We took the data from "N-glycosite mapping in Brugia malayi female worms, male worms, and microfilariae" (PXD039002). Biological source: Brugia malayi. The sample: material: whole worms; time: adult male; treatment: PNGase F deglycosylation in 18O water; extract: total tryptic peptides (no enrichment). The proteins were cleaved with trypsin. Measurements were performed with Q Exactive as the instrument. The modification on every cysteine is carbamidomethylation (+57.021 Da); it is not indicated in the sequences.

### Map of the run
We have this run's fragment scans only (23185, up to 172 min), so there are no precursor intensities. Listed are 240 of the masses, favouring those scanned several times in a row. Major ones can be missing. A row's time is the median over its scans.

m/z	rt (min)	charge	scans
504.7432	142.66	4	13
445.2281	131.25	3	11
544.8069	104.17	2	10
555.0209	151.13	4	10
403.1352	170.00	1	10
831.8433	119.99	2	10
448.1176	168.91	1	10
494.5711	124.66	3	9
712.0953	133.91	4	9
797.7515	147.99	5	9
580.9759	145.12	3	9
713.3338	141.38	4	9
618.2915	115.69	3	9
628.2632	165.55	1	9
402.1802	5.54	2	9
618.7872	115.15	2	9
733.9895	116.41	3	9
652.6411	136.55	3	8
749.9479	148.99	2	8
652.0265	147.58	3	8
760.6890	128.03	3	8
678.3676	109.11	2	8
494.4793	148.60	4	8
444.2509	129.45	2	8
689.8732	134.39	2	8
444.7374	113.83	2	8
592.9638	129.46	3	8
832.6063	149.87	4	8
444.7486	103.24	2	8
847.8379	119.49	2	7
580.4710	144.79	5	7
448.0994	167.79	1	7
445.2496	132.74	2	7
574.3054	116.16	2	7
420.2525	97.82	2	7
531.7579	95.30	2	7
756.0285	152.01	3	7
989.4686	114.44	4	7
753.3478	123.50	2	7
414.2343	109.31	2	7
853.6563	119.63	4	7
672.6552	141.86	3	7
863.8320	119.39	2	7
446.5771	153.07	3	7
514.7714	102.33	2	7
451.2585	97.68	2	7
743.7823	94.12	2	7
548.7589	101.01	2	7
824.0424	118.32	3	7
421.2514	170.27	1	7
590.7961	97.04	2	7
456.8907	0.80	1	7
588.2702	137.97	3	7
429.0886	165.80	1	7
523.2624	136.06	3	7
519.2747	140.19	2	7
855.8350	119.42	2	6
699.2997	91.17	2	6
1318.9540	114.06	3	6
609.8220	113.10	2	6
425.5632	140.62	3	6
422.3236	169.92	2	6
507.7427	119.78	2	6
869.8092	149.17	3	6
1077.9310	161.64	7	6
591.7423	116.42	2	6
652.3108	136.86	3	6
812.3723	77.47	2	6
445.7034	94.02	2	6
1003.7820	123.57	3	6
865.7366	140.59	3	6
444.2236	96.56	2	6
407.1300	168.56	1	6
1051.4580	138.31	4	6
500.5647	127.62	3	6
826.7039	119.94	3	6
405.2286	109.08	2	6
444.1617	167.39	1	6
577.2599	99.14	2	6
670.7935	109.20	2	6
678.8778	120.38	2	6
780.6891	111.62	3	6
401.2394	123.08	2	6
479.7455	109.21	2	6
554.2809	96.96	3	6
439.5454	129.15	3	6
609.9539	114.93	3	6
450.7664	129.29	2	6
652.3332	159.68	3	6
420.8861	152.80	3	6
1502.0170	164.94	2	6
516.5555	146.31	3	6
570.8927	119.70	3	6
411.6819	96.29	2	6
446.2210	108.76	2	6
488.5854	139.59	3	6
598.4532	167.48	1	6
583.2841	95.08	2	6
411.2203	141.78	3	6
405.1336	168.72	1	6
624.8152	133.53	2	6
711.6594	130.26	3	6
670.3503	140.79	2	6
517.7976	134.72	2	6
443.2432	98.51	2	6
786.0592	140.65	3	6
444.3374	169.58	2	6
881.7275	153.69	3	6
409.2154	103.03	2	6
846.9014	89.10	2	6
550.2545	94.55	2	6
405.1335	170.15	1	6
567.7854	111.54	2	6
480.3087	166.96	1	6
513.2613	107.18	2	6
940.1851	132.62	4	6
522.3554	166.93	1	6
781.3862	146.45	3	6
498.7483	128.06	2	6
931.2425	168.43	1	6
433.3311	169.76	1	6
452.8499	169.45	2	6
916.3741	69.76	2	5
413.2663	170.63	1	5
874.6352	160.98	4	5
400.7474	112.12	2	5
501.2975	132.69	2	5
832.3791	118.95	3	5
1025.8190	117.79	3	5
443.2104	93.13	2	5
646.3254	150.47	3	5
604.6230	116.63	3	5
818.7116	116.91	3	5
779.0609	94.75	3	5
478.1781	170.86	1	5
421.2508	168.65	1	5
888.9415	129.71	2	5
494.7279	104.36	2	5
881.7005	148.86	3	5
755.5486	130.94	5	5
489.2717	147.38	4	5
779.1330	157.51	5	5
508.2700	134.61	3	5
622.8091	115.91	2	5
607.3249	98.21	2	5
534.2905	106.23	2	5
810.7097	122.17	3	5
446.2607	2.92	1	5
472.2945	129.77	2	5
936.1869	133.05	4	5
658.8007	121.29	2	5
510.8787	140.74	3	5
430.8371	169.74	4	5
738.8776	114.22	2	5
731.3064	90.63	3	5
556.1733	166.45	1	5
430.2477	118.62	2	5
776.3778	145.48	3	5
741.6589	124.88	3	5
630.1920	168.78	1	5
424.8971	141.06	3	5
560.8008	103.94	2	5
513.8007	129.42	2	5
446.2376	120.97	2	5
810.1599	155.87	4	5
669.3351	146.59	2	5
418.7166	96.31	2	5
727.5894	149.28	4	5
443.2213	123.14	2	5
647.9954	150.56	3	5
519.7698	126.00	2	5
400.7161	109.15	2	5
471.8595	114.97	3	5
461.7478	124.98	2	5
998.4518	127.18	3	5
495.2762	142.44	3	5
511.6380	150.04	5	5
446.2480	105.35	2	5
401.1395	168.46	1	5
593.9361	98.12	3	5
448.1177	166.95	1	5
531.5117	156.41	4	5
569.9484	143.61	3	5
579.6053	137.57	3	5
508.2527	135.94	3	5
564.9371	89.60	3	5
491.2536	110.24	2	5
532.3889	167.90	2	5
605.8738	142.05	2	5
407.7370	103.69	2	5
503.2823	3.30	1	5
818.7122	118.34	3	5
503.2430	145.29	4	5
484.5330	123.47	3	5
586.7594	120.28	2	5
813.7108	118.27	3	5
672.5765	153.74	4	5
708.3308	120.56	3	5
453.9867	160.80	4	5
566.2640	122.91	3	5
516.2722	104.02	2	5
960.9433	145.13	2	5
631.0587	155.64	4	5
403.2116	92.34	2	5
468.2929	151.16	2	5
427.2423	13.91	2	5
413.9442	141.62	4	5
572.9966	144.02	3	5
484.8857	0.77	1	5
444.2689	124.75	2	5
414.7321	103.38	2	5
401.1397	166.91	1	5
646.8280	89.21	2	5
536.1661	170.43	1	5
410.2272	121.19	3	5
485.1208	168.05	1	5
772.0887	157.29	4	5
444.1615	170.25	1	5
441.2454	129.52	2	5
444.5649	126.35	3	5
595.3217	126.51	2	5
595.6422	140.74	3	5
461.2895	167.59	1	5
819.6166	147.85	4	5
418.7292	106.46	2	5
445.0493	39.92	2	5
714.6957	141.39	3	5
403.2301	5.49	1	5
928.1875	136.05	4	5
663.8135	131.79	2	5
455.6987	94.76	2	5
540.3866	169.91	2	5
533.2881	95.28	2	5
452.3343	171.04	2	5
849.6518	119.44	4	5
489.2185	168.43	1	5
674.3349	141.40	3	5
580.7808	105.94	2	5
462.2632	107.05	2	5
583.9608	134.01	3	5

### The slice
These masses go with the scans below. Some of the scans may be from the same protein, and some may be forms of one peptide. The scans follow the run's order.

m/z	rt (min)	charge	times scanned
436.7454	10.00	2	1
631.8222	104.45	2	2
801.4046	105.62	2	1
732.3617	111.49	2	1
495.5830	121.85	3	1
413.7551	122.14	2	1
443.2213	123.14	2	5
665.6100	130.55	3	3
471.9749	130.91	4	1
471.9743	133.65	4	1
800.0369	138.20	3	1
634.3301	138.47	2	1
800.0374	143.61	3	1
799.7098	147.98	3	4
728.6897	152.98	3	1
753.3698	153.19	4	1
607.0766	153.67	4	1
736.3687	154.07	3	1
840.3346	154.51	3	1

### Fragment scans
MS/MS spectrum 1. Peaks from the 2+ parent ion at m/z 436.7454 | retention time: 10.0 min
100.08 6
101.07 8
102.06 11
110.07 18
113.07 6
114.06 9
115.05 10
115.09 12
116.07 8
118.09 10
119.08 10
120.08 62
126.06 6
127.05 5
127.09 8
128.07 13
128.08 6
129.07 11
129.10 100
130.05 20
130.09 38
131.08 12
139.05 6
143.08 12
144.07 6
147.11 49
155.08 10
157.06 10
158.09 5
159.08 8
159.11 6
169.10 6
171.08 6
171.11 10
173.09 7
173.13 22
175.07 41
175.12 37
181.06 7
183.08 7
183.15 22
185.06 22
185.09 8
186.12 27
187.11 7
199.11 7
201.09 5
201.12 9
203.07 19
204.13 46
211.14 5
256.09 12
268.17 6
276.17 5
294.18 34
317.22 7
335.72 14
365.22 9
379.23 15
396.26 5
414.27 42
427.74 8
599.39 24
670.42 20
Fragment assignments: 147.11 y1 +K, 204.13 y2 +G, 317.22 y3 +I, 414.27 y4 +P, 599.39 y6 +GK, 670.42 y7 +A, 335.72 y7^2+, 379.23 y8^2+ +S, 203.07 b2 +DS, 129.10 y1-18, 130.09 y1-17, 186.12 y2-18, 187.11 y2-17, 396.26 y4-18, 185.06 b2-18, 256.09 b3-18, 175.07 a2, 427.74 p-18^2+, 268.17 int. PIG
Potential peptides:
  DSAGKPIGK [secure, 99%]
Protein: ShTK domain containing protein (Bma-asp-4, A0A4E9FEQ9)

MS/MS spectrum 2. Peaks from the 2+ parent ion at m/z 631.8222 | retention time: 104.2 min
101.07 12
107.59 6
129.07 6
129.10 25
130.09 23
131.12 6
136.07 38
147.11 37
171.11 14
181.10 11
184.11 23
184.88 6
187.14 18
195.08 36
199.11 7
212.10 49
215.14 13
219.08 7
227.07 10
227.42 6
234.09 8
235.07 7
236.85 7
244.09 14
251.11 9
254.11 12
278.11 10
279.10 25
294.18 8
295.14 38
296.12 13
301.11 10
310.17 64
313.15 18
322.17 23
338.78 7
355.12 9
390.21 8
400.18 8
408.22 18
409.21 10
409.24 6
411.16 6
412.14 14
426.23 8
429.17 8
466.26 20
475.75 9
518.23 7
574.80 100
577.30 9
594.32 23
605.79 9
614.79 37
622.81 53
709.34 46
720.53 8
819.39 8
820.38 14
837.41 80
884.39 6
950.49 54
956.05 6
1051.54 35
Fragment assignments: 147.11 y1 +K, 310.17 y2 +Y, 409.24 y3 +V, 466.26 y4 +G, 594.32 y5 +Q, 709.34 y6 +D, 837.41 y7 +Q, 950.49 y8 +L, 475.75 y8^2+, 1051.54 y9 +T, 574.80 y10^2+ +P, 212.10 b2 +NP, 313.15 b3 +T, 426.23 b4 +L, 129.10 y1-18, 130.09 y1-17, 577.30 y5-17, 819.39 y7-18, 820.38 y7-17, 195.08 b2-17, 295.14 b3-18, 296.12 b3-17, 408.22 b4-18, 409.21 b4-17, 184.11 a2, 622.81 p-18^2+, 171.11 int. PT-28, 181.10 int. PT-18, 187.14 int. TL-28, 199.11 int. PT, 215.14 int. TL, 244.09 int. QD, 301.11 int. DQG, 400.18 int. DQGV, 429.17 int. QDQG, 101.07 Imm-Q, 136.07 Imm-Y
Potential peptides:
  NPTLQDQGVYK [secure, 99%]
Protein: BMA-OIG-2 (Bma-oig-2, A0A0K0JN47)

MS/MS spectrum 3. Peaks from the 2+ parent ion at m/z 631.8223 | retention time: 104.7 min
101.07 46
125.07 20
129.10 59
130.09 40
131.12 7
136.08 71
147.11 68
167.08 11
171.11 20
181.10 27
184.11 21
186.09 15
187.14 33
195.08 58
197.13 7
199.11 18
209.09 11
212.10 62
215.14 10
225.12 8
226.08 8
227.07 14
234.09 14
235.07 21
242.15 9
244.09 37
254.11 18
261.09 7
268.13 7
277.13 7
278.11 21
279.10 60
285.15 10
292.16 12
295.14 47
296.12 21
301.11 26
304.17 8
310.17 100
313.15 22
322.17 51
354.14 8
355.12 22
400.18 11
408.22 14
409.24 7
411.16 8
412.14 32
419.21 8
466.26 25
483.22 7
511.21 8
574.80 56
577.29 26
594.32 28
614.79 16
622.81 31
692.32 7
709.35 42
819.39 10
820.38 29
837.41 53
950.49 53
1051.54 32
Same precursor as scan 2. The peaks in common include scan 2's y3, y4, y5, y6, y7, y8, y9 and y10^2+.
Fragment assignments: 147.11 y1 +K, 310.17 y2 +Y, 409.24 y3 +V, 466.26 y4 +G, 594.32 y5 +Q, 709.35 y6 +D, 837.41 y7 +Q, 419.21 y7^2+, 950.49 y8 +L, 1051.54 y9 +T, 574.80 y10^2+ +P, 212.10 b2 +NP, 313.15 b3 +T, 129.10 y1-18, 130.09 y1-17, 292.16 y2-18, 577.29 y5-17, 692.32 y6-17, 819.39 y7-18, 820.38 y7-17, 195.08 b2-17, 295.14 b3-18, 296.12 b3-17, 408.22 b4-18, 184.11 a2, 285.15 a3, 622.81 p-18^2+, 171.11 int. PT-28, 181.10 int. PT-18, 186.09 int. QG, 187.14 int. TL-28, 197.13 int. TL-18, 199.11 int. PT, 215.14 int. TL, 242.15 int. LQ, 244.09 int. QD, 301.11 int. DQG, 400.18 int. DQGV, 101.07 Imm-Q, 136.08 Imm-Y
Potential peptides:
  NPTLQDQGVYK [secure, 99%]
Protein: BMA-OIG-2 (Bma-oig-2, A0A0K0JN47)

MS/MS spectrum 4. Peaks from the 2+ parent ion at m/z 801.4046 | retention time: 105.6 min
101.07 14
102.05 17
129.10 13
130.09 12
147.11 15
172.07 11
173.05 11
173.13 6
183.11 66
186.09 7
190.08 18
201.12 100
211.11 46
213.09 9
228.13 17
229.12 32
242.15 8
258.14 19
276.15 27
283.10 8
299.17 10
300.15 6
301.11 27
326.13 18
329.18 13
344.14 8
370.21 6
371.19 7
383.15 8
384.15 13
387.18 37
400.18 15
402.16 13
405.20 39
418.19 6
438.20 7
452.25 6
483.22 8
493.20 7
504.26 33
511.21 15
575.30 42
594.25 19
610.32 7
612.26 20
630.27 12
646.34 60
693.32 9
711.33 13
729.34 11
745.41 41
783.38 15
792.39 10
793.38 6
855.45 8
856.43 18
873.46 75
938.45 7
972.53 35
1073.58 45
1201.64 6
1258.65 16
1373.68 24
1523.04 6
Fragment assignments: 147.11 y1 +K, 276.15 y2 +E, 405.20 y3 +E, 504.26 y4 +V, 575.30 y5 +A, 646.34 y6 +A, 745.41 y7 +V, 873.46 y8 +Q, 972.53 y9 +V, 1073.58 y10 +T, 1201.64 y11 +Q, 1258.65 y12 +G, 1373.68 y13 +D, 229.12 b2 +EV, 344.14 b3 +D, 630.27 b6 +GQT, 729.34 b7 +V, 129.10 y1-18, 130.09 y1-17, 258.14 y2-18, 387.18 y3-18, 855.45 y8-18, 856.43 y8-17, 211.11 b2-18, 326.13 b3-18, 383.15 b4-18, 511.21 b5-18, 612.26 b6-18, 711.33 b7-18, 938.45 b9-18, 102.05 a1, 201.12 a2, 792.39 p-18^2+, 173.05 int. DG, 186.09 int. GQ, 228.13 int. VQ, 242.15 int. VAA, 299.17 int. QVA, 300.15 int. AVE, 301.11 int. DGQ, 329.18 int. QTV, 370.21 int. QVAA, 371.19 int. AAVE, 400.18 int. VDGQ, 402.16 int. DGQT, 101.07 Imm-Q
Potential peptides:
  EVDGQTVQVAAVEEK [secure, 99%]
Protein: BMA-RSP-5 (bma-rsp-5, A0A0J9XY87)

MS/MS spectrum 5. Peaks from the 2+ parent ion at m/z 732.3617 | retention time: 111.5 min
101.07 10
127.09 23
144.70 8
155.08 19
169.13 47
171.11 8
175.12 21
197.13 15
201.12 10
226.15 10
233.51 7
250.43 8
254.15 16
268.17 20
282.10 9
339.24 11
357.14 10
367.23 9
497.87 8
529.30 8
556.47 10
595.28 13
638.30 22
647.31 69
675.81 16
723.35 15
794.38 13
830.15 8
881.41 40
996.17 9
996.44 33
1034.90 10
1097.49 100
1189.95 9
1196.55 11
Fragment assignments: 175.12 y1 +R, 595.28 y5, 723.35 y6 +Q, 794.38 y7 +A, 881.41 y8 +S, 996.44 y9 +D, 1097.49 y10 +T, 1196.55 y11 +V, 647.31 y12^2+ +P, 675.81 y13^2+ +G, 171.11 b2 +LG, 268.17 b3 +P, 367.23 b4 +V, 638.30 y12-18^2+, 339.24 a4, 127.09 int. GP-28, 155.08 int. GP, 169.13 int. PV-28, 197.13 int. PV, 201.12 int. VT, 254.15 int. GPV, 101.07 Imm-Q
Potential peptides:
  LGPVTDSAQSTMTR [secure, 99%]
Protein: B20-1 protein, putative (A0A8L7SNK2)

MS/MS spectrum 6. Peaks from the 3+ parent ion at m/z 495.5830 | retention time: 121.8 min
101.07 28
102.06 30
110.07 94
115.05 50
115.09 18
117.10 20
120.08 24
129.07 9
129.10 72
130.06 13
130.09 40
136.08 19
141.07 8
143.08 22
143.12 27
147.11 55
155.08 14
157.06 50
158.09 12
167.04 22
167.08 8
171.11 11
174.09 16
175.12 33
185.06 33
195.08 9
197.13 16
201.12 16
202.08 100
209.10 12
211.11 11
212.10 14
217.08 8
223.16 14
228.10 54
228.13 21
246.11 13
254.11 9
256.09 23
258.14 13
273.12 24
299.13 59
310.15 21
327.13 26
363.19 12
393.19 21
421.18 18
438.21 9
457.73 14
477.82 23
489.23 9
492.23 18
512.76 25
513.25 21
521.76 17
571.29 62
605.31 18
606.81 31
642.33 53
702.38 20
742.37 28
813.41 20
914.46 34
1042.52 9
Fragment assignments: 147.11 y1 +K, 363.19 y3 +SE, 492.23 y4 +E, 605.31 y5 +I, 742.37 y6 +H, 813.41 y7 +A, 914.46 y8 +T, 457.73 y8^2+, 1042.52 y9 +Q, 521.76 y9^2+, 571.29 y10^2+ +V, 606.81 y11^2+ +A, 642.33 y12^2+ +A, 202.08 b2 +SN, 273.12 b3 +A, 129.10 y1-18, 130.09 y1-17, 258.14 y2-18, 512.76 y9-18^2+, 513.25 y9-17^2+, 185.06 b2-17, 256.09 b3-17, 327.13 b4-17, 174.09 a2, 115.09 int. AA-28, 143.08 int. AA, 143.12 int. AV-28, 171.11 int. AV, 209.10 int. AH, 217.08 int. ES, 228.13 int. VQ, 310.15 int. TAH, 438.21 int. QTAH, 101.07 Imm-Q, 102.06 Imm-E, 110.07 Imm-H
Potential peptides:
  SNAAVQTAHIESEK [secure, 99%]
Protein: B20-1 protein, putative (A0A8L7SNK2)

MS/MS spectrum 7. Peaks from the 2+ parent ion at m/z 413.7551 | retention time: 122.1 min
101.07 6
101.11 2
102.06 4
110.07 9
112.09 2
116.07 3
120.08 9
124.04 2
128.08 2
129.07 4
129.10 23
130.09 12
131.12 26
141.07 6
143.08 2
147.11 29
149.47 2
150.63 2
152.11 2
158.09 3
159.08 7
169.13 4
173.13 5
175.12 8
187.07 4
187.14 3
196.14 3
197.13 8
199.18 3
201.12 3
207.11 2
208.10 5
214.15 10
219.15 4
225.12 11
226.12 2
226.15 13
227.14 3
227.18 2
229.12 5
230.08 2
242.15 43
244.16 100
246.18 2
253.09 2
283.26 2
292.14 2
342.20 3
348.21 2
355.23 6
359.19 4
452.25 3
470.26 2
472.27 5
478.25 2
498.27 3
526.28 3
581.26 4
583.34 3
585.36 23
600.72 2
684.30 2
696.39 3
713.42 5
Fragment assignments: 147.11 y1 +K, 244.16 y2 +P, 359.19 y3 +D, 472.27 y4 +I, 585.36 y5 +I, 713.42 y6 +Q, 242.15 b2 +LQ, 355.23 b3 +I, 583.34 b5 +ID, 129.10 y1-18, 130.09 y1-17, 226.15 y2-18, 227.14 y2-17, 696.39 y6-17, 348.21 y6-18^2+, 225.12 b2-17, 214.15 a2, 199.18 int. II-28, 201.12 int. ID-28, 227.18 int. II, 229.12 int. ID, 342.20 int. IID, 470.26 int. QIID, 101.07 Imm-Q, 101.11 Imm-K
Potential peptides:
  LQIIDPK [secure, 99%]
Protein: B20-1 protein, putative (A0A8L7SNK2)

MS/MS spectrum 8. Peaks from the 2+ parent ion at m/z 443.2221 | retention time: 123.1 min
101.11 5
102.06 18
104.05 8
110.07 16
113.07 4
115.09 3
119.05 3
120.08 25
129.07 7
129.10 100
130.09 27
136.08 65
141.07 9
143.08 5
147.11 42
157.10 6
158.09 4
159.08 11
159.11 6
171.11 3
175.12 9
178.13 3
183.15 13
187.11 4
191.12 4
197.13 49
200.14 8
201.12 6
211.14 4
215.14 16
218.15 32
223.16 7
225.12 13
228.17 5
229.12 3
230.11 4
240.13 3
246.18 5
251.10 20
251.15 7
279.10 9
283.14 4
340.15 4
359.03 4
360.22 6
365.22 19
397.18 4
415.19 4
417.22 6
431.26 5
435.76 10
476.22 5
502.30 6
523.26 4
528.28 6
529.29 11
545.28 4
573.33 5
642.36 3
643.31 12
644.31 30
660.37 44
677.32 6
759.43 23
Fragment assignments: -
Potential peptides: no reliable match

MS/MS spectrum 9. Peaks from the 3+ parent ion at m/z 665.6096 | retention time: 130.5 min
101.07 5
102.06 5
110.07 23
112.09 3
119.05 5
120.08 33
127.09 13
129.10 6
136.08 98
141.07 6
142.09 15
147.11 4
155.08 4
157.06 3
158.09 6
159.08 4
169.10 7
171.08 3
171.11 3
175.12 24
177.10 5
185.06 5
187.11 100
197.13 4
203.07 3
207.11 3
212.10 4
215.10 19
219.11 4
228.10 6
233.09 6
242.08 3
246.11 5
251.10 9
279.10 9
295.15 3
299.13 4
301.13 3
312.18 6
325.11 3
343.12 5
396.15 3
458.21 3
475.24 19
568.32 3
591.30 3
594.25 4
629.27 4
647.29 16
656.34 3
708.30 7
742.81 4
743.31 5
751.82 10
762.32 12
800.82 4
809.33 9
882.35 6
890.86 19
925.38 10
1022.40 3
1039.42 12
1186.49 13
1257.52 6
Fragment assignments: 175.12 y1 +R, 312.18 y2 +H, 475.24 y3 +Y, 647.29 y5 +GD, 762.32 y6 +D, 925.38 y7 +Y, 1039.42 y8 +N, 1186.49 y9 +F, 1257.52 y10 +A, 629.27 y10^2+, 708.30 y12^2+ +GT, 751.82 y13^2+ +S, 890.86 y15^2+ +YD, 594.25 y15^3+, 215.10 b2 +DV, 809.33 b8, 158.09 y1-17, 295.15 y2-17, 458.21 y3-17, 1022.40 y8-17, 742.81 y13-18^2+, 743.31 y13-17^2+, 800.82 y14-17^2+, 882.35 y15-17^2+, 187.11 a2, 141.07 int. GT-18, 159.08 int. GT, 185.06 int. DS-18, 203.07 int. DS, 219.11 int. AF, 228.10 int. SGT-18, 246.11 int. SGT, 251.10 int. YD-28, 279.10 int. YD, 301.13 int. YH, 110.07 Imm-H, 112.09 Imm-R-17, 120.08 Imm-F, 136.08 Imm-Y
Potential peptides:
  DVYDSGTAFNYDGDYHR [secure, 99%]
Protein: B20-1 protein, putative (A0A8L7SNK2)

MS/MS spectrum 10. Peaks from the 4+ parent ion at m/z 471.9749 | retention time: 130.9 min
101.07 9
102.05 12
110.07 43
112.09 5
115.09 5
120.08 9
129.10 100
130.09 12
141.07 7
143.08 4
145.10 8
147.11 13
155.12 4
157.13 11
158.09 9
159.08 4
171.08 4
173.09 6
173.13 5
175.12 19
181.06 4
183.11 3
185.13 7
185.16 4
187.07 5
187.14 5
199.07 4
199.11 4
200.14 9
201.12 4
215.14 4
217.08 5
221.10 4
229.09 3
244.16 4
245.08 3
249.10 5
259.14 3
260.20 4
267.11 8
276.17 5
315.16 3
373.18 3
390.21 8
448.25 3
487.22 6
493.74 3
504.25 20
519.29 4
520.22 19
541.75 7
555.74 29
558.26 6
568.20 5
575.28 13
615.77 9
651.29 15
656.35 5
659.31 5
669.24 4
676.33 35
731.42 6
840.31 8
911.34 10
Fragment assignments: 175.12 y1 +R, 276.17 y2 +T, 390.21 y3 +N, 504.25 y4 +N, 575.28 y5 +A, 676.33 y6 +T, 200.14 b2 +AK, 315.16 b3 +N[+0.9840], 520.22 b10^2+, 555.74 b11^2+ +A, 158.09 y1-17, 259.14 y2-17, 373.18 y3-17, 487.22 y4-17, 558.26 y5-17, 659.31 y6-17, 183.11 b2-17, 102.05 Imm-E, 110.07 Imm-H, 112.09 Imm-R-17
Potential peptides:
  AKN[+0.9840]GEEHTGNAVTANNTR [probable, 90%]
Protein: BMA-RSP-5 (bma-rsp-5, A0A0J9XY87)

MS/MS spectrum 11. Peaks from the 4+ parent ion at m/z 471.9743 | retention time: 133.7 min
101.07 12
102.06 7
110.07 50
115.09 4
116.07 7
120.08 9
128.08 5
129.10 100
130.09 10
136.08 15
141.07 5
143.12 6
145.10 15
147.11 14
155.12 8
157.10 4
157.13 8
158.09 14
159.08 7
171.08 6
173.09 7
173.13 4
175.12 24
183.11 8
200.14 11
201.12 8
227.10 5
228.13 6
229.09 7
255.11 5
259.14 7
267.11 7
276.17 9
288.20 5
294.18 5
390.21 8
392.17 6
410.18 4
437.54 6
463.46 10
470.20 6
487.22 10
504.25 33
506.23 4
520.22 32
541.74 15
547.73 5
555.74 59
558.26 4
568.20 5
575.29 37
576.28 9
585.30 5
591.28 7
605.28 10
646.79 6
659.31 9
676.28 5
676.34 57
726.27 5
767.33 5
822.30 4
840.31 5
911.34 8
Same precursor as scan 10, but 3 min later. The peaks in common include scan 10's b10^2+, b11^2+, y1, y2, y3, y4, y5 and y6.
Fragment assignments: 175.12 y1 +R, 276.17 y2 +T, 390.21 y3 +N, 504.25 y4 +N, 575.29 y5 +A, 676.34 y6 +T, 200.14 b2 +AK, 767.33 b7, 520.22 b10^2+ +TGN, 555.74 b11^2+ +A, 605.28 b12^2+ +V, 437.54 b13^3+ +T, 158.09 y1-17, 259.14 y2-17, 487.22 y4-17, 558.26 y5-17, 659.31 y6-17, 183.11 b2-17, 646.79 b13-18^2+, 141.07 int. TG-18, 145.10 int. TA-28, 159.08 int. TG, 173.09 int. TA, 173.13 int. VT-28, 201.12 int. VT, 229.09 int. NN, 267.11 int. EH, 410.18 int. HTGN, 102.06 Imm-E, 110.07 Imm-H
Potential peptides:
  AKN[+0.9840]GEEHTGNAVTANNTR [probable, 85%]
Protein: BMA-RSP-5 (bma-rsp-5, A0A0J9XY87)

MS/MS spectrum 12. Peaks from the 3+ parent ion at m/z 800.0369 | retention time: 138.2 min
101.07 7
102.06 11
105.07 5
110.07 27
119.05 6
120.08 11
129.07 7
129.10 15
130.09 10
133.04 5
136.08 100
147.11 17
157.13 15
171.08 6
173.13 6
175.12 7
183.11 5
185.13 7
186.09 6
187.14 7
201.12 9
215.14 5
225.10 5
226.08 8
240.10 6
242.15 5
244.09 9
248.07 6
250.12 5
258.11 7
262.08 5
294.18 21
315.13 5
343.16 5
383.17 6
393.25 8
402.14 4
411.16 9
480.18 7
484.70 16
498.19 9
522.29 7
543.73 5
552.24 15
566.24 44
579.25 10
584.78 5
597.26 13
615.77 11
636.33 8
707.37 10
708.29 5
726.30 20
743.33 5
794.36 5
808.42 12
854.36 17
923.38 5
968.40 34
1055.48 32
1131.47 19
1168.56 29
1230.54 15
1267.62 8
Fragment assignments: 147.11 y1 +K, 294.18 y2 +F, 393.25 y3 +V, 522.29 y4 +E, 636.33 y5 +N, 707.37 y6 +A, 808.42 y7 +T, 1055.48 y9 +SC, 1168.56 y10 +L, 584.78 y10^2+, 1267.62 y11 +V, 411.16 b4, 498.19 b5 +S, 597.26 b6 +V, 726.30 b7 +E, 854.36 b8 +Q, 968.40 b9 +N, 484.70 b9^2+, 1131.47 b10 +Y, 566.24 b10^2+, 1230.54 b11 +V, 615.77 b11^2+, 129.10 y1-18, 130.09 y1-17, 480.18 b5-18, 579.25 b6-18, 708.29 b7-18, 383.17 a4, 794.36 p-17^3+, 173.13 int. LS-28, 183.11 int. LS-18, 186.09 int. AN, 201.12 int. LS, 225.10 int. HS, 226.08 int. NE-18, 240.10 int. EQ-18, 244.09 int. NE, 248.07 int. SC, 258.11 int. EQ, 262.08 int. CT, 315.13 int. ANE, 343.16 int. NEV, 101.07 Imm-Q, 102.06 Imm-E, 110.07 Imm-H, 120.08 Imm-F, 133.04 Imm-C(cam), 136.08 Imm-Y
Potential peptides:
  N[+0.9840]GTHSVEQNYVLSCTANEVFK [probable, 95%]
Protein: BMA-OIG-2 (Bma-oig-2, A0A0K0JN47)

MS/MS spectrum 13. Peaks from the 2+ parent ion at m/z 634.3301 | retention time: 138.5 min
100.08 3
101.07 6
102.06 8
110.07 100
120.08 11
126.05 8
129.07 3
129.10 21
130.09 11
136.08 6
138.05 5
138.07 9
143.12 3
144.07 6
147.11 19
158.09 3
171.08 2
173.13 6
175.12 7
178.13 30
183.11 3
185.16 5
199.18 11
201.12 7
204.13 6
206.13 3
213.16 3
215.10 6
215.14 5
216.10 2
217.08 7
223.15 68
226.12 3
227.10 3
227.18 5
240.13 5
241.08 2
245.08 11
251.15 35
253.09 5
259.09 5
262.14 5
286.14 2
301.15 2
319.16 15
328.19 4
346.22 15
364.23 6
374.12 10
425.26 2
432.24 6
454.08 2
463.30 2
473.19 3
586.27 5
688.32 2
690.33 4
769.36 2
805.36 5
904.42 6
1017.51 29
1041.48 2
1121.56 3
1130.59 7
Fragment assignments: 147.11 y1 +K, 262.14 y2 +D, 319.16 y3 +G, 432.24 y4 +I, 690.33 y6 +EE, 805.36 y7 +D, 904.42 y8 +V, 1017.51 y9 +I, 1130.59 y10 +I, 251.15 b2 +HI, 364.23 b3 +I, 463.30 b4 +V, 129.10 y1-18, 130.09 y1-17, 301.15 y3-18, 346.22 b3-18, 223.15 a2, 185.16 int. IV-28, 199.18 int. II-28, 213.16 int. IV, 215.10 int. VD, 217.08 int. DE-28, 227.18 int. II, 241.08 int. EE-18, 245.08 int. DE, 259.09 int. EE, 286.14 int. IGD, 328.19 int. IVD, 374.12 int. DEE, 473.19 int. VDEE, 102.06 Imm-E, 110.07 Imm-H
Potential peptides:
  HIIVDEEIGDK [secure, 99%]
Protein: BMA-EIF-3.J (Bma-eif-3.J, A0A0H5SIV7)

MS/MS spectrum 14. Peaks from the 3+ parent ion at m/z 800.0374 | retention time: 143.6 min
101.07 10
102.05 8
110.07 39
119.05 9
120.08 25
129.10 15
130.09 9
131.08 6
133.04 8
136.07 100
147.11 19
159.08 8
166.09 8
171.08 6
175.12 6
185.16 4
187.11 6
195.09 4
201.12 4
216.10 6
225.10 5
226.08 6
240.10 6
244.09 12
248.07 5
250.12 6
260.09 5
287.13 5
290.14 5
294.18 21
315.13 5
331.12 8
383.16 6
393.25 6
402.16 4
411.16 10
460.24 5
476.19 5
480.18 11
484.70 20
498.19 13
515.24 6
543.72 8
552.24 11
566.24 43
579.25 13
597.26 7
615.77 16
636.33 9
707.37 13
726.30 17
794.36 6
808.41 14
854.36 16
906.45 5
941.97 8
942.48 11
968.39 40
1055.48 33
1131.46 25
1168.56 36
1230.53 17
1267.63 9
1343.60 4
Same precursor as scan 12, but 5 min later. Shared peaks include that scan's y2, y3, y5, y6, y7, y9, y10 and y11.
Fragment assignments: 147.11 y1 +K, 294.18 y2 +F, 393.25 y3 +V, 636.33 y5 +NE, 707.37 y6 +A, 808.41 y7 +T, 1055.48 y9 +SC, 1168.56 y10 +L, 1267.63 y11 +V, 411.16 b4, 498.19 b5 +S, 597.26 b6 +V, 726.30 b7 +E, 854.36 b8 +Q, 968.39 b9 +N, 484.70 b9^2+, 1131.46 b10 +Y, 566.24 b10^2+, 1230.53 b11 +V, 615.77 b11^2+, 1343.60 b12 +L, 129.10 y1-18, 130.09 y1-17, 480.18 b5-18, 579.25 b6-18, 476.19 b9-17^2+, 383.16 a4, 794.36 p-17^3+, 131.08 int. GT-28, 159.08 int. GT, 187.11 int. SV, 201.12 int. LS, 216.10 int. NE-28, 225.10 int. HS, 226.08 int. NE-18, 244.09 int. NE, 248.07 int. SC, 287.13 int. TAN, 315.13 int. ANE, 101.07 Imm-Q, 102.05 Imm-E, 110.07 Imm-H, 120.08 Imm-F, 133.04 Imm-C(cam), 136.07 Imm-Y
Potential peptides:
  N[+0.9840]GTHSVEQNYVLSCTANEVFK [probable, 95%]
Protein: BMA-OIG-2 (Bma-oig-2, A0A0K0JN47)

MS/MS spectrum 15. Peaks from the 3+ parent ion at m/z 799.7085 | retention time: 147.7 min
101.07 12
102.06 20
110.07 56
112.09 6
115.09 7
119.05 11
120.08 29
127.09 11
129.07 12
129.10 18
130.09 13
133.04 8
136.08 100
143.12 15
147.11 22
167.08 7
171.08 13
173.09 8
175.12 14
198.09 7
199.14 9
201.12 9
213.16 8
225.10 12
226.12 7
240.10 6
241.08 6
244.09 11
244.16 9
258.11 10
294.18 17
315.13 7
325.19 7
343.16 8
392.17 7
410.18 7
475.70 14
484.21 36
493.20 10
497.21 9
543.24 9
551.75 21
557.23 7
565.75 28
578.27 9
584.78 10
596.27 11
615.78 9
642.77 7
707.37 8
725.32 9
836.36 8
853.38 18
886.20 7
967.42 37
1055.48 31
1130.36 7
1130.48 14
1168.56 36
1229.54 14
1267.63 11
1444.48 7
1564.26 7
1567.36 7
Relative to scan 12, the neutral mass is about 0.99 Da lighter. The peaks in common include that scan's y1, y2, y6, y9, y10, y10^2+ and y11. Moved by the same mass: scan 12's b4 to 410.18, b5 to 497.21, b6 to 596.27, b7 to 725.32, b8 to 853.38.
Fragment assignments: 147.11 y1 +K, 294.18 y2 +F, 707.37 y6, 1055.48 y9 +SCT, 1168.56 y10 +L, 584.78 y10^2+, 1267.63 y11 +V, 410.18 b4, 497.21 b5 +S, 596.27 b6 +V, 725.32 b7 +E, 853.38 b8 +Q, 967.42 b9 +N, 484.21 b9^2+, 1130.48 b10 +Y, 565.75 b10^2+, 1229.54 b11 +V, 129.10 y1-18, 130.09 y1-17, 392.17 b4-18, 578.27 b6-18, 836.36 b8-17, 475.70 b9-17^2+, 557.23 b10-17^2+, 173.09 int. TA, 201.12 int. LS, 213.16 int. VL, 225.10 int. HS, 240.10 int. EQ-18, 244.09 int. NE, 258.11 int. EQ, 315.13 int. ANE, 343.16 int. NEV, 101.07 Imm-Q, 102.06 Imm-E, 110.07 Imm-H, 120.08 Imm-F, 133.04 Imm-C(cam), 136.08 Imm-Y
Potential peptides:
  NGTHSVEQNYVLSCTANEVFK [secure, 99%]
Protein: BMA-OIG-2 (Bma-oig-2, A0A0K0JN47)

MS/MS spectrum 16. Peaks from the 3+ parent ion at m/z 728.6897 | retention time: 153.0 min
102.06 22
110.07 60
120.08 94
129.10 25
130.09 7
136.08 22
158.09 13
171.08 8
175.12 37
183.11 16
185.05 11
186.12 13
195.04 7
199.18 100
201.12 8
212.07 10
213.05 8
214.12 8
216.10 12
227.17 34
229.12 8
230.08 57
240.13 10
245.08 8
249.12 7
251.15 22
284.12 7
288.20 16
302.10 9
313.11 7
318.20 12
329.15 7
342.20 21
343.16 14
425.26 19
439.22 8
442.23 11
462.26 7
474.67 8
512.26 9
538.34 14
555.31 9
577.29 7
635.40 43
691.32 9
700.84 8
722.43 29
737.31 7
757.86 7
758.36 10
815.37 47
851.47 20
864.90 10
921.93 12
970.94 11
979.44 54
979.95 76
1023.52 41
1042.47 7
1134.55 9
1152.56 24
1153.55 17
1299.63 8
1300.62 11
Fragment assignments: 175.12 y1 +R, 288.20 y2 +L, 425.26 y3 +H, 538.34 y4 +L, 635.40 y5 +P, 318.20 y5^2+, 722.43 y6 +S, 851.47 y7 +E, 1023.52 y9 +GD, 512.26 y9^2+, 1152.56 y10 +E, 1299.63 y11 +F, 700.84 y12^2+ +T, 757.86 y13^2+ +N, 815.37 y14^2+ +D, 864.90 y15^2+ +V, 921.93 y16^2+ +N, 979.44 y17^2+ +D, 227.17 b2 +LL, 342.20 b3 +D, 555.31 b5 +NV, 158.09 y1-17, 1134.55 y10-18, 970.94 y17-17^2+, 439.22 b4-17, 199.18 a2, 186.12 int. NV-28, 201.12 int. LD-28, 214.12 int. NV, 216.10 int. NT, 229.12 int. LD, 230.08 int. DN, 245.08 int. DE, 249.12 int. TF, 251.15 int. LH, 302.10 int. EGD, 329.15 int. DNV, 343.16 int. LDN, 442.23 int. LDNV, 102.06 Imm-E, 110.07 Imm-H, 120.08 Imm-F, 758.36 y13^2+ isotope, 979.95 y17^2+ isotope
Potential peptides:
  LLDNVDNTFEGDESPLHLR [secure, 99%]
Protein: BMA-ENT-7 (bma-ent-6, A0A0H5S352)

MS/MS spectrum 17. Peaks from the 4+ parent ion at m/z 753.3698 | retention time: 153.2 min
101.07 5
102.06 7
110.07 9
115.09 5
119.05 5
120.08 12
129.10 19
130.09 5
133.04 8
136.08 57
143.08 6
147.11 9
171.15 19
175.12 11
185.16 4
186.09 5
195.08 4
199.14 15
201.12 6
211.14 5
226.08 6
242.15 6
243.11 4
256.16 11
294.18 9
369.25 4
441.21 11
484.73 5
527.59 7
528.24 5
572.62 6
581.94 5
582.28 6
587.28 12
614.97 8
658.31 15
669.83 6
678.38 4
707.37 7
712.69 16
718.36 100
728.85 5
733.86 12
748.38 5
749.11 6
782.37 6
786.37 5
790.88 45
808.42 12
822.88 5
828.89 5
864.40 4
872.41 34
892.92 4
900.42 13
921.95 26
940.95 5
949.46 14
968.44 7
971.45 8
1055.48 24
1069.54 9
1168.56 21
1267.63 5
Relative to scan 14, this peptide measures about 612.36 Da heavier. Shared peaks include scan 14's y1, y2, y6, y7, y9, y10 and y11. Shifted by that mass, divided by the ion's charge: that scan's b9^2+ to 790.88 (b15^2+ here), b10^2+ to 872.41 (b16^2+ here), b11^2+ to 921.95 (b17^2+ here).
Fragment assignments: 147.11 y1 +K, 294.18 y2 +F, 707.37 y6, 808.42 y7 +T, 968.44 y8 +C, 484.73 y8^2+, 1055.48 y9 +S, 528.24 y9^2+, 1168.56 y10 +L, 1267.63 y11 +V, 199.14 b2 +VV, 669.83 b13^2+, 733.86 b14^2+ +Q, 790.88 b15^2+ +N, 527.59 b15^3+, 872.41 b16^2+ +Y, 581.94 b16^3+, 921.95 b17^2+ +V, 614.97 b17^3+, 129.10 y1-18, 130.09 y1-17, 782.37 b15-17^2+, 171.15 a2, 749.11 p-17^4+, 186.09 int. AN, 201.12 int. LS, 243.11 int. QN, 101.07 Imm-Q, 102.06 Imm-E, 110.07 Imm-H, 120.08 Imm-F, 133.04 Imm-C(cam), 136.08 Imm-Y, 582.28 b16^3+ isotope
Potential peptides:
  VVATNKN[+0.9840]GTHSVEQNYVLSCTANEVFK [favoured, 70%]
  VVATN[+0.9840]KNGTHSVEQNYVLSCTANEVFK [outside chance, 15%]
Too few site-determining ions to place the modification firmly.
Protein: BMA-OIG-2 (Bma-oig-2, A0A0K0JN47)

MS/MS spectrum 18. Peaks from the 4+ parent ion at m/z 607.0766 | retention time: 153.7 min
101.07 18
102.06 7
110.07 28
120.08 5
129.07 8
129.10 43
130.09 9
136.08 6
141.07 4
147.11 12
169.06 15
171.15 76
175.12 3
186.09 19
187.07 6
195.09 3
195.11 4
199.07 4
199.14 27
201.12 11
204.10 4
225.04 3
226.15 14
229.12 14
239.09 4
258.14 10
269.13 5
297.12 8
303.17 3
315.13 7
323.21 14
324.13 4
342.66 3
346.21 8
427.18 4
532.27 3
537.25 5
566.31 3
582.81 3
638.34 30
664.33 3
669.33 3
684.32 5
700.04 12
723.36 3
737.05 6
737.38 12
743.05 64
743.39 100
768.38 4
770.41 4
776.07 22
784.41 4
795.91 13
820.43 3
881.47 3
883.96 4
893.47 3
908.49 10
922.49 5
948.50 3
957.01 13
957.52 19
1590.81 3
Fragment assignments: 147.11 y1 +K, 346.21 y3 +AQ, 532.27 y5 +GE, 669.33 y6 +H, 1590.81 y14, 795.91 y14^2+, 908.49 y16^2+ +PK, 957.01 y17^2+ +P, 638.34 y17^3+, 700.04 y19^3+ +GQ, 743.05 y20^3+ +E, 776.07 y21^3+ +V, 199.14 b2 +VV, 129.10 y1-18, 130.09 y1-17, 258.14 y2-17, 948.50 y17-17^2+, 171.15 a2, 169.06 int. EG-18, 186.09 int. GQ, 187.07 int. EG, 195.09 int. HG, 195.11 int. PP, 201.12 int. VE-28, 226.15 int. PK, 229.12 int. VE, 297.12 int. EGQ-18, 315.13 int. EGQ, 323.21 int. PPK, 324.13 int. HGE, 664.33 int. PPKPED, 101.07 Imm-Q, 102.06 Imm-E, 110.07 Imm-H, 743.39 y20^3+ isotope, 957.52 y17^2+ isotope
Potential peptides:
  VVEGQPPKPEDRPTIIHGEAQK [probable, 90%]
Protein: B20-1 protein, putative (A0A8L7SNK2)

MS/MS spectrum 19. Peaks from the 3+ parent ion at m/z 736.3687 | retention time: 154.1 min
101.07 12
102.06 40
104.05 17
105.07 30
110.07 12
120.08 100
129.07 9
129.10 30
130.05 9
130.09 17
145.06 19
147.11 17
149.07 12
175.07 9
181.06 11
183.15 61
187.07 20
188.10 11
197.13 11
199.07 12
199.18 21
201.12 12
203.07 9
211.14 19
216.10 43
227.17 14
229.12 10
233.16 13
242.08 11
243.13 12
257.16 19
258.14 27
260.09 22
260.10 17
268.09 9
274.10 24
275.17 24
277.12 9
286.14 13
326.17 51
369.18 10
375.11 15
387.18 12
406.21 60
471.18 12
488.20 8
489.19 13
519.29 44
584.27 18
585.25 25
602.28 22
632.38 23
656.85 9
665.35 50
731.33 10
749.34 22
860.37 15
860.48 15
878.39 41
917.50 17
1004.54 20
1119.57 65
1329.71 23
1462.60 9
Fragment assignments: 147.11 y1 +K, 275.17 y2 +Q, 406.21 y3 +M, 519.29 y4 +I, 632.38 y5 +L, 860.48 y7 +DL, 917.50 y8 +G, 1004.54 y9 +S, 1119.57 y10 +D, 1329.71 y12 +PI, 665.35 y12^2+, 216.10 b2 +SQ, 489.19 b5 +SGE, 602.28 b6 +L, 749.34 b7 +F, 878.39 b8 +E, 129.10 y1-18, 130.09 y1-17, 257.16 y2-18, 258.14 y2-17, 656.85 y12-17^2+, 199.07 b2-17, 471.18 b5-18, 584.27 b6-18, 585.25 b6-17, 731.33 b7-18, 860.37 b8-18, 188.10 a2, 145.06 int. SG, 175.07 int. DS-28, 183.15 int. PI-28, 187.07 int. GE, 199.18 int. LL-28, 201.12 int. ID-28, 203.07 int. DS, 211.14 int. PI, 227.17 int. LL, 229.12 int. ID, 242.08 int. DSG-18, 243.13 int. EL, 260.09 int. DSG, 260.10 int. MQ, 274.10 int. SGE, 277.12 int. FE, 286.14 int. GDL, 326.17 int. PID, 375.11 int. DSGD, 387.18 int. SGEL, 101.07 Imm-Q, 102.06 Imm-E, 104.05 Imm-M, 120.08 Imm-F
Potential peptides:
  SQSGELFEPIDSGDLLIMQK [secure, 99%]
Protein: Lectin C-type domain containing protein (Bm18103, A0A5S6PF54)

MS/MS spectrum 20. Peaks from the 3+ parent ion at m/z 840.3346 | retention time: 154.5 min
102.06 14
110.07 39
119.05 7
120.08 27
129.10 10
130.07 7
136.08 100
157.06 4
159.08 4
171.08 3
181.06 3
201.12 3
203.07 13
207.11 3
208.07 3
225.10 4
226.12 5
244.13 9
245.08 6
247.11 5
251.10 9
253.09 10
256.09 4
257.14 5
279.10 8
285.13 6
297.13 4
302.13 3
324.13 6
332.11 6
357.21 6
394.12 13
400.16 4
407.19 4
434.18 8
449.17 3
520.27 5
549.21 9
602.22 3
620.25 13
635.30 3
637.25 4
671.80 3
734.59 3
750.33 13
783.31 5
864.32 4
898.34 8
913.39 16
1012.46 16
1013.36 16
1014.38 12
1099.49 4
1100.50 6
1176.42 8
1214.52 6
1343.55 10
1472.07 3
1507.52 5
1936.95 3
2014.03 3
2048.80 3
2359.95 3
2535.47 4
Fragment assignments: 297.13 y2 +FM, 434.18 y3 +H, 549.21 y4 +D, 620.25 y5 +A, 783.31 y6 +Y, 898.34 y7 +D, 1013.36 y8 +D, 1176.42 y9 +Y, 1507.52 y12 +SDE, 244.13 b2 +KD, 357.21 b3 +L, 520.27 b4 +Y, 635.30 b5 +D, 750.33 b6 +D, 913.39 b7 +Y, 1012.46 b8 +V, 1099.49 b9 +S, 1214.52 b10 +D, 1343.55 b11 +E, 226.12 b2-18, 203.07 int. SD, 225.10 int. DH-28, 245.08 int. DE, 251.10 int. YD-28, 253.09 int. DH, 257.14 int. HF-28, 279.10 int. YD, 285.13 int. HF, 302.13 int. VSD, 324.13 int. ADH, 332.11 int. SDE, 394.12 int. YDD, 400.16 int. DHF, 102.06 Imm-E, 110.07 Imm-H, 120.08 Imm-F, 136.08 Imm-Y, 1100.50 b9 isotope
Potential peptides:
  KDLYDDYVSDEYDDYADHFM [secure, 99%]
Protein: BMA-EIF-3.J (Bma-eif-3.J, A0A0H5SIV7)

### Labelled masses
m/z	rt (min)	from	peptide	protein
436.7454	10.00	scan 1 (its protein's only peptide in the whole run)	DSAGKPIGK	Bma-asp-4 (rests on one peptide)
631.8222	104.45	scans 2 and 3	NPTLQDQGVYK	Bma-oig-2
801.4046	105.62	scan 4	EVDGQTVQVAAVEEK	bma-rsp-5
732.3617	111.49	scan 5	LGPVTDSAQSTMTR	B20-1 protein, putative (A0A8L7SNK2)
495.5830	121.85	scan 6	SNAAVQTAHIESEK	B20-1 protein, putative (A0A8L7SNK2)
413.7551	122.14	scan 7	LQIIDPK	B20-1 protein, putative (A0A8L7SNK2)
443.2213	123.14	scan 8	unassigned	-
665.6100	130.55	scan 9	DVYDSGTAFNYDGDYHR	B20-1 protein, putative (A0A8L7SNK2)
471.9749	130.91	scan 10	AKN[+0.9840]GEEHTGNAVTANNTR	bma-rsp-5
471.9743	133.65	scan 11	AKN[+0.9840]GEEHTGNAVTANNTR	bma-rsp-5
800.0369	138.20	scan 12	N[+0.9840]GTHSVEQNYVLSCTANEVFK	Bma-oig-2
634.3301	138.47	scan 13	HIIVDEEIGDK	Bma-eif-3.J
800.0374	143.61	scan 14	N[+0.9840]GTHSVEQNYVLSCTANEVFK	Bma-oig-2
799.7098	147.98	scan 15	NGTHSVEQNYVLSCTANEVFK	Bma-oig-2
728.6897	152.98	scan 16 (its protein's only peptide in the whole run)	LLDNVDNTFEGDESPLHLR	bma-ent-6 (rests on one peptide)
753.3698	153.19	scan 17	VVATNKN[+0.9840]GTHSVEQNYVLSCTANEVFK (site uncertain)	Bma-oig-2
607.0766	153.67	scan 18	VVEGQPPKPEDRPTIIHGEAQK	B20-1 protein, putative (A0A8L7SNK2)
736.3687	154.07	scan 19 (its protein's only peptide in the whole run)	SQSGELFEPIDSGDLLIMQK	Lectin C-type domain containing protein (A0A5S6PF54) (rests on one peptide)
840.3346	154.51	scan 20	KDLYDDYVSDEYDDYADHFM	Bma-eif-3.J

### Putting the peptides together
- Scans 2, 3, 12, 14, 15 and 17: 3 peptides of BMA-OIG-2 (Bma-oig-2, A0A0K0JN47). These scans cover residues 68-105 of its 107 residues.
- Scans 4, 10 and 11: 2 peptides of BMA-RSP-5 (bma-rsp-5, A0A0J9XY87). These scans cover residues 254-268 and 333-350 of its 405 residues.
- Scans 5, 6, 7, 9 and 18: 5 peptides of B20-1 protein, putative (A0A8L7SNK2). These scans cover residues 138-159, 206-212, 465-478, 488-501 and 730-746 of its 901 residues.
- Scans 13 and 20: 2 peptides of BMA-EIF-3.J (Bma-eif-3.J, A0A0H5SIV7). These scans cover residues 21-31 and 193-212 of its 212 residues.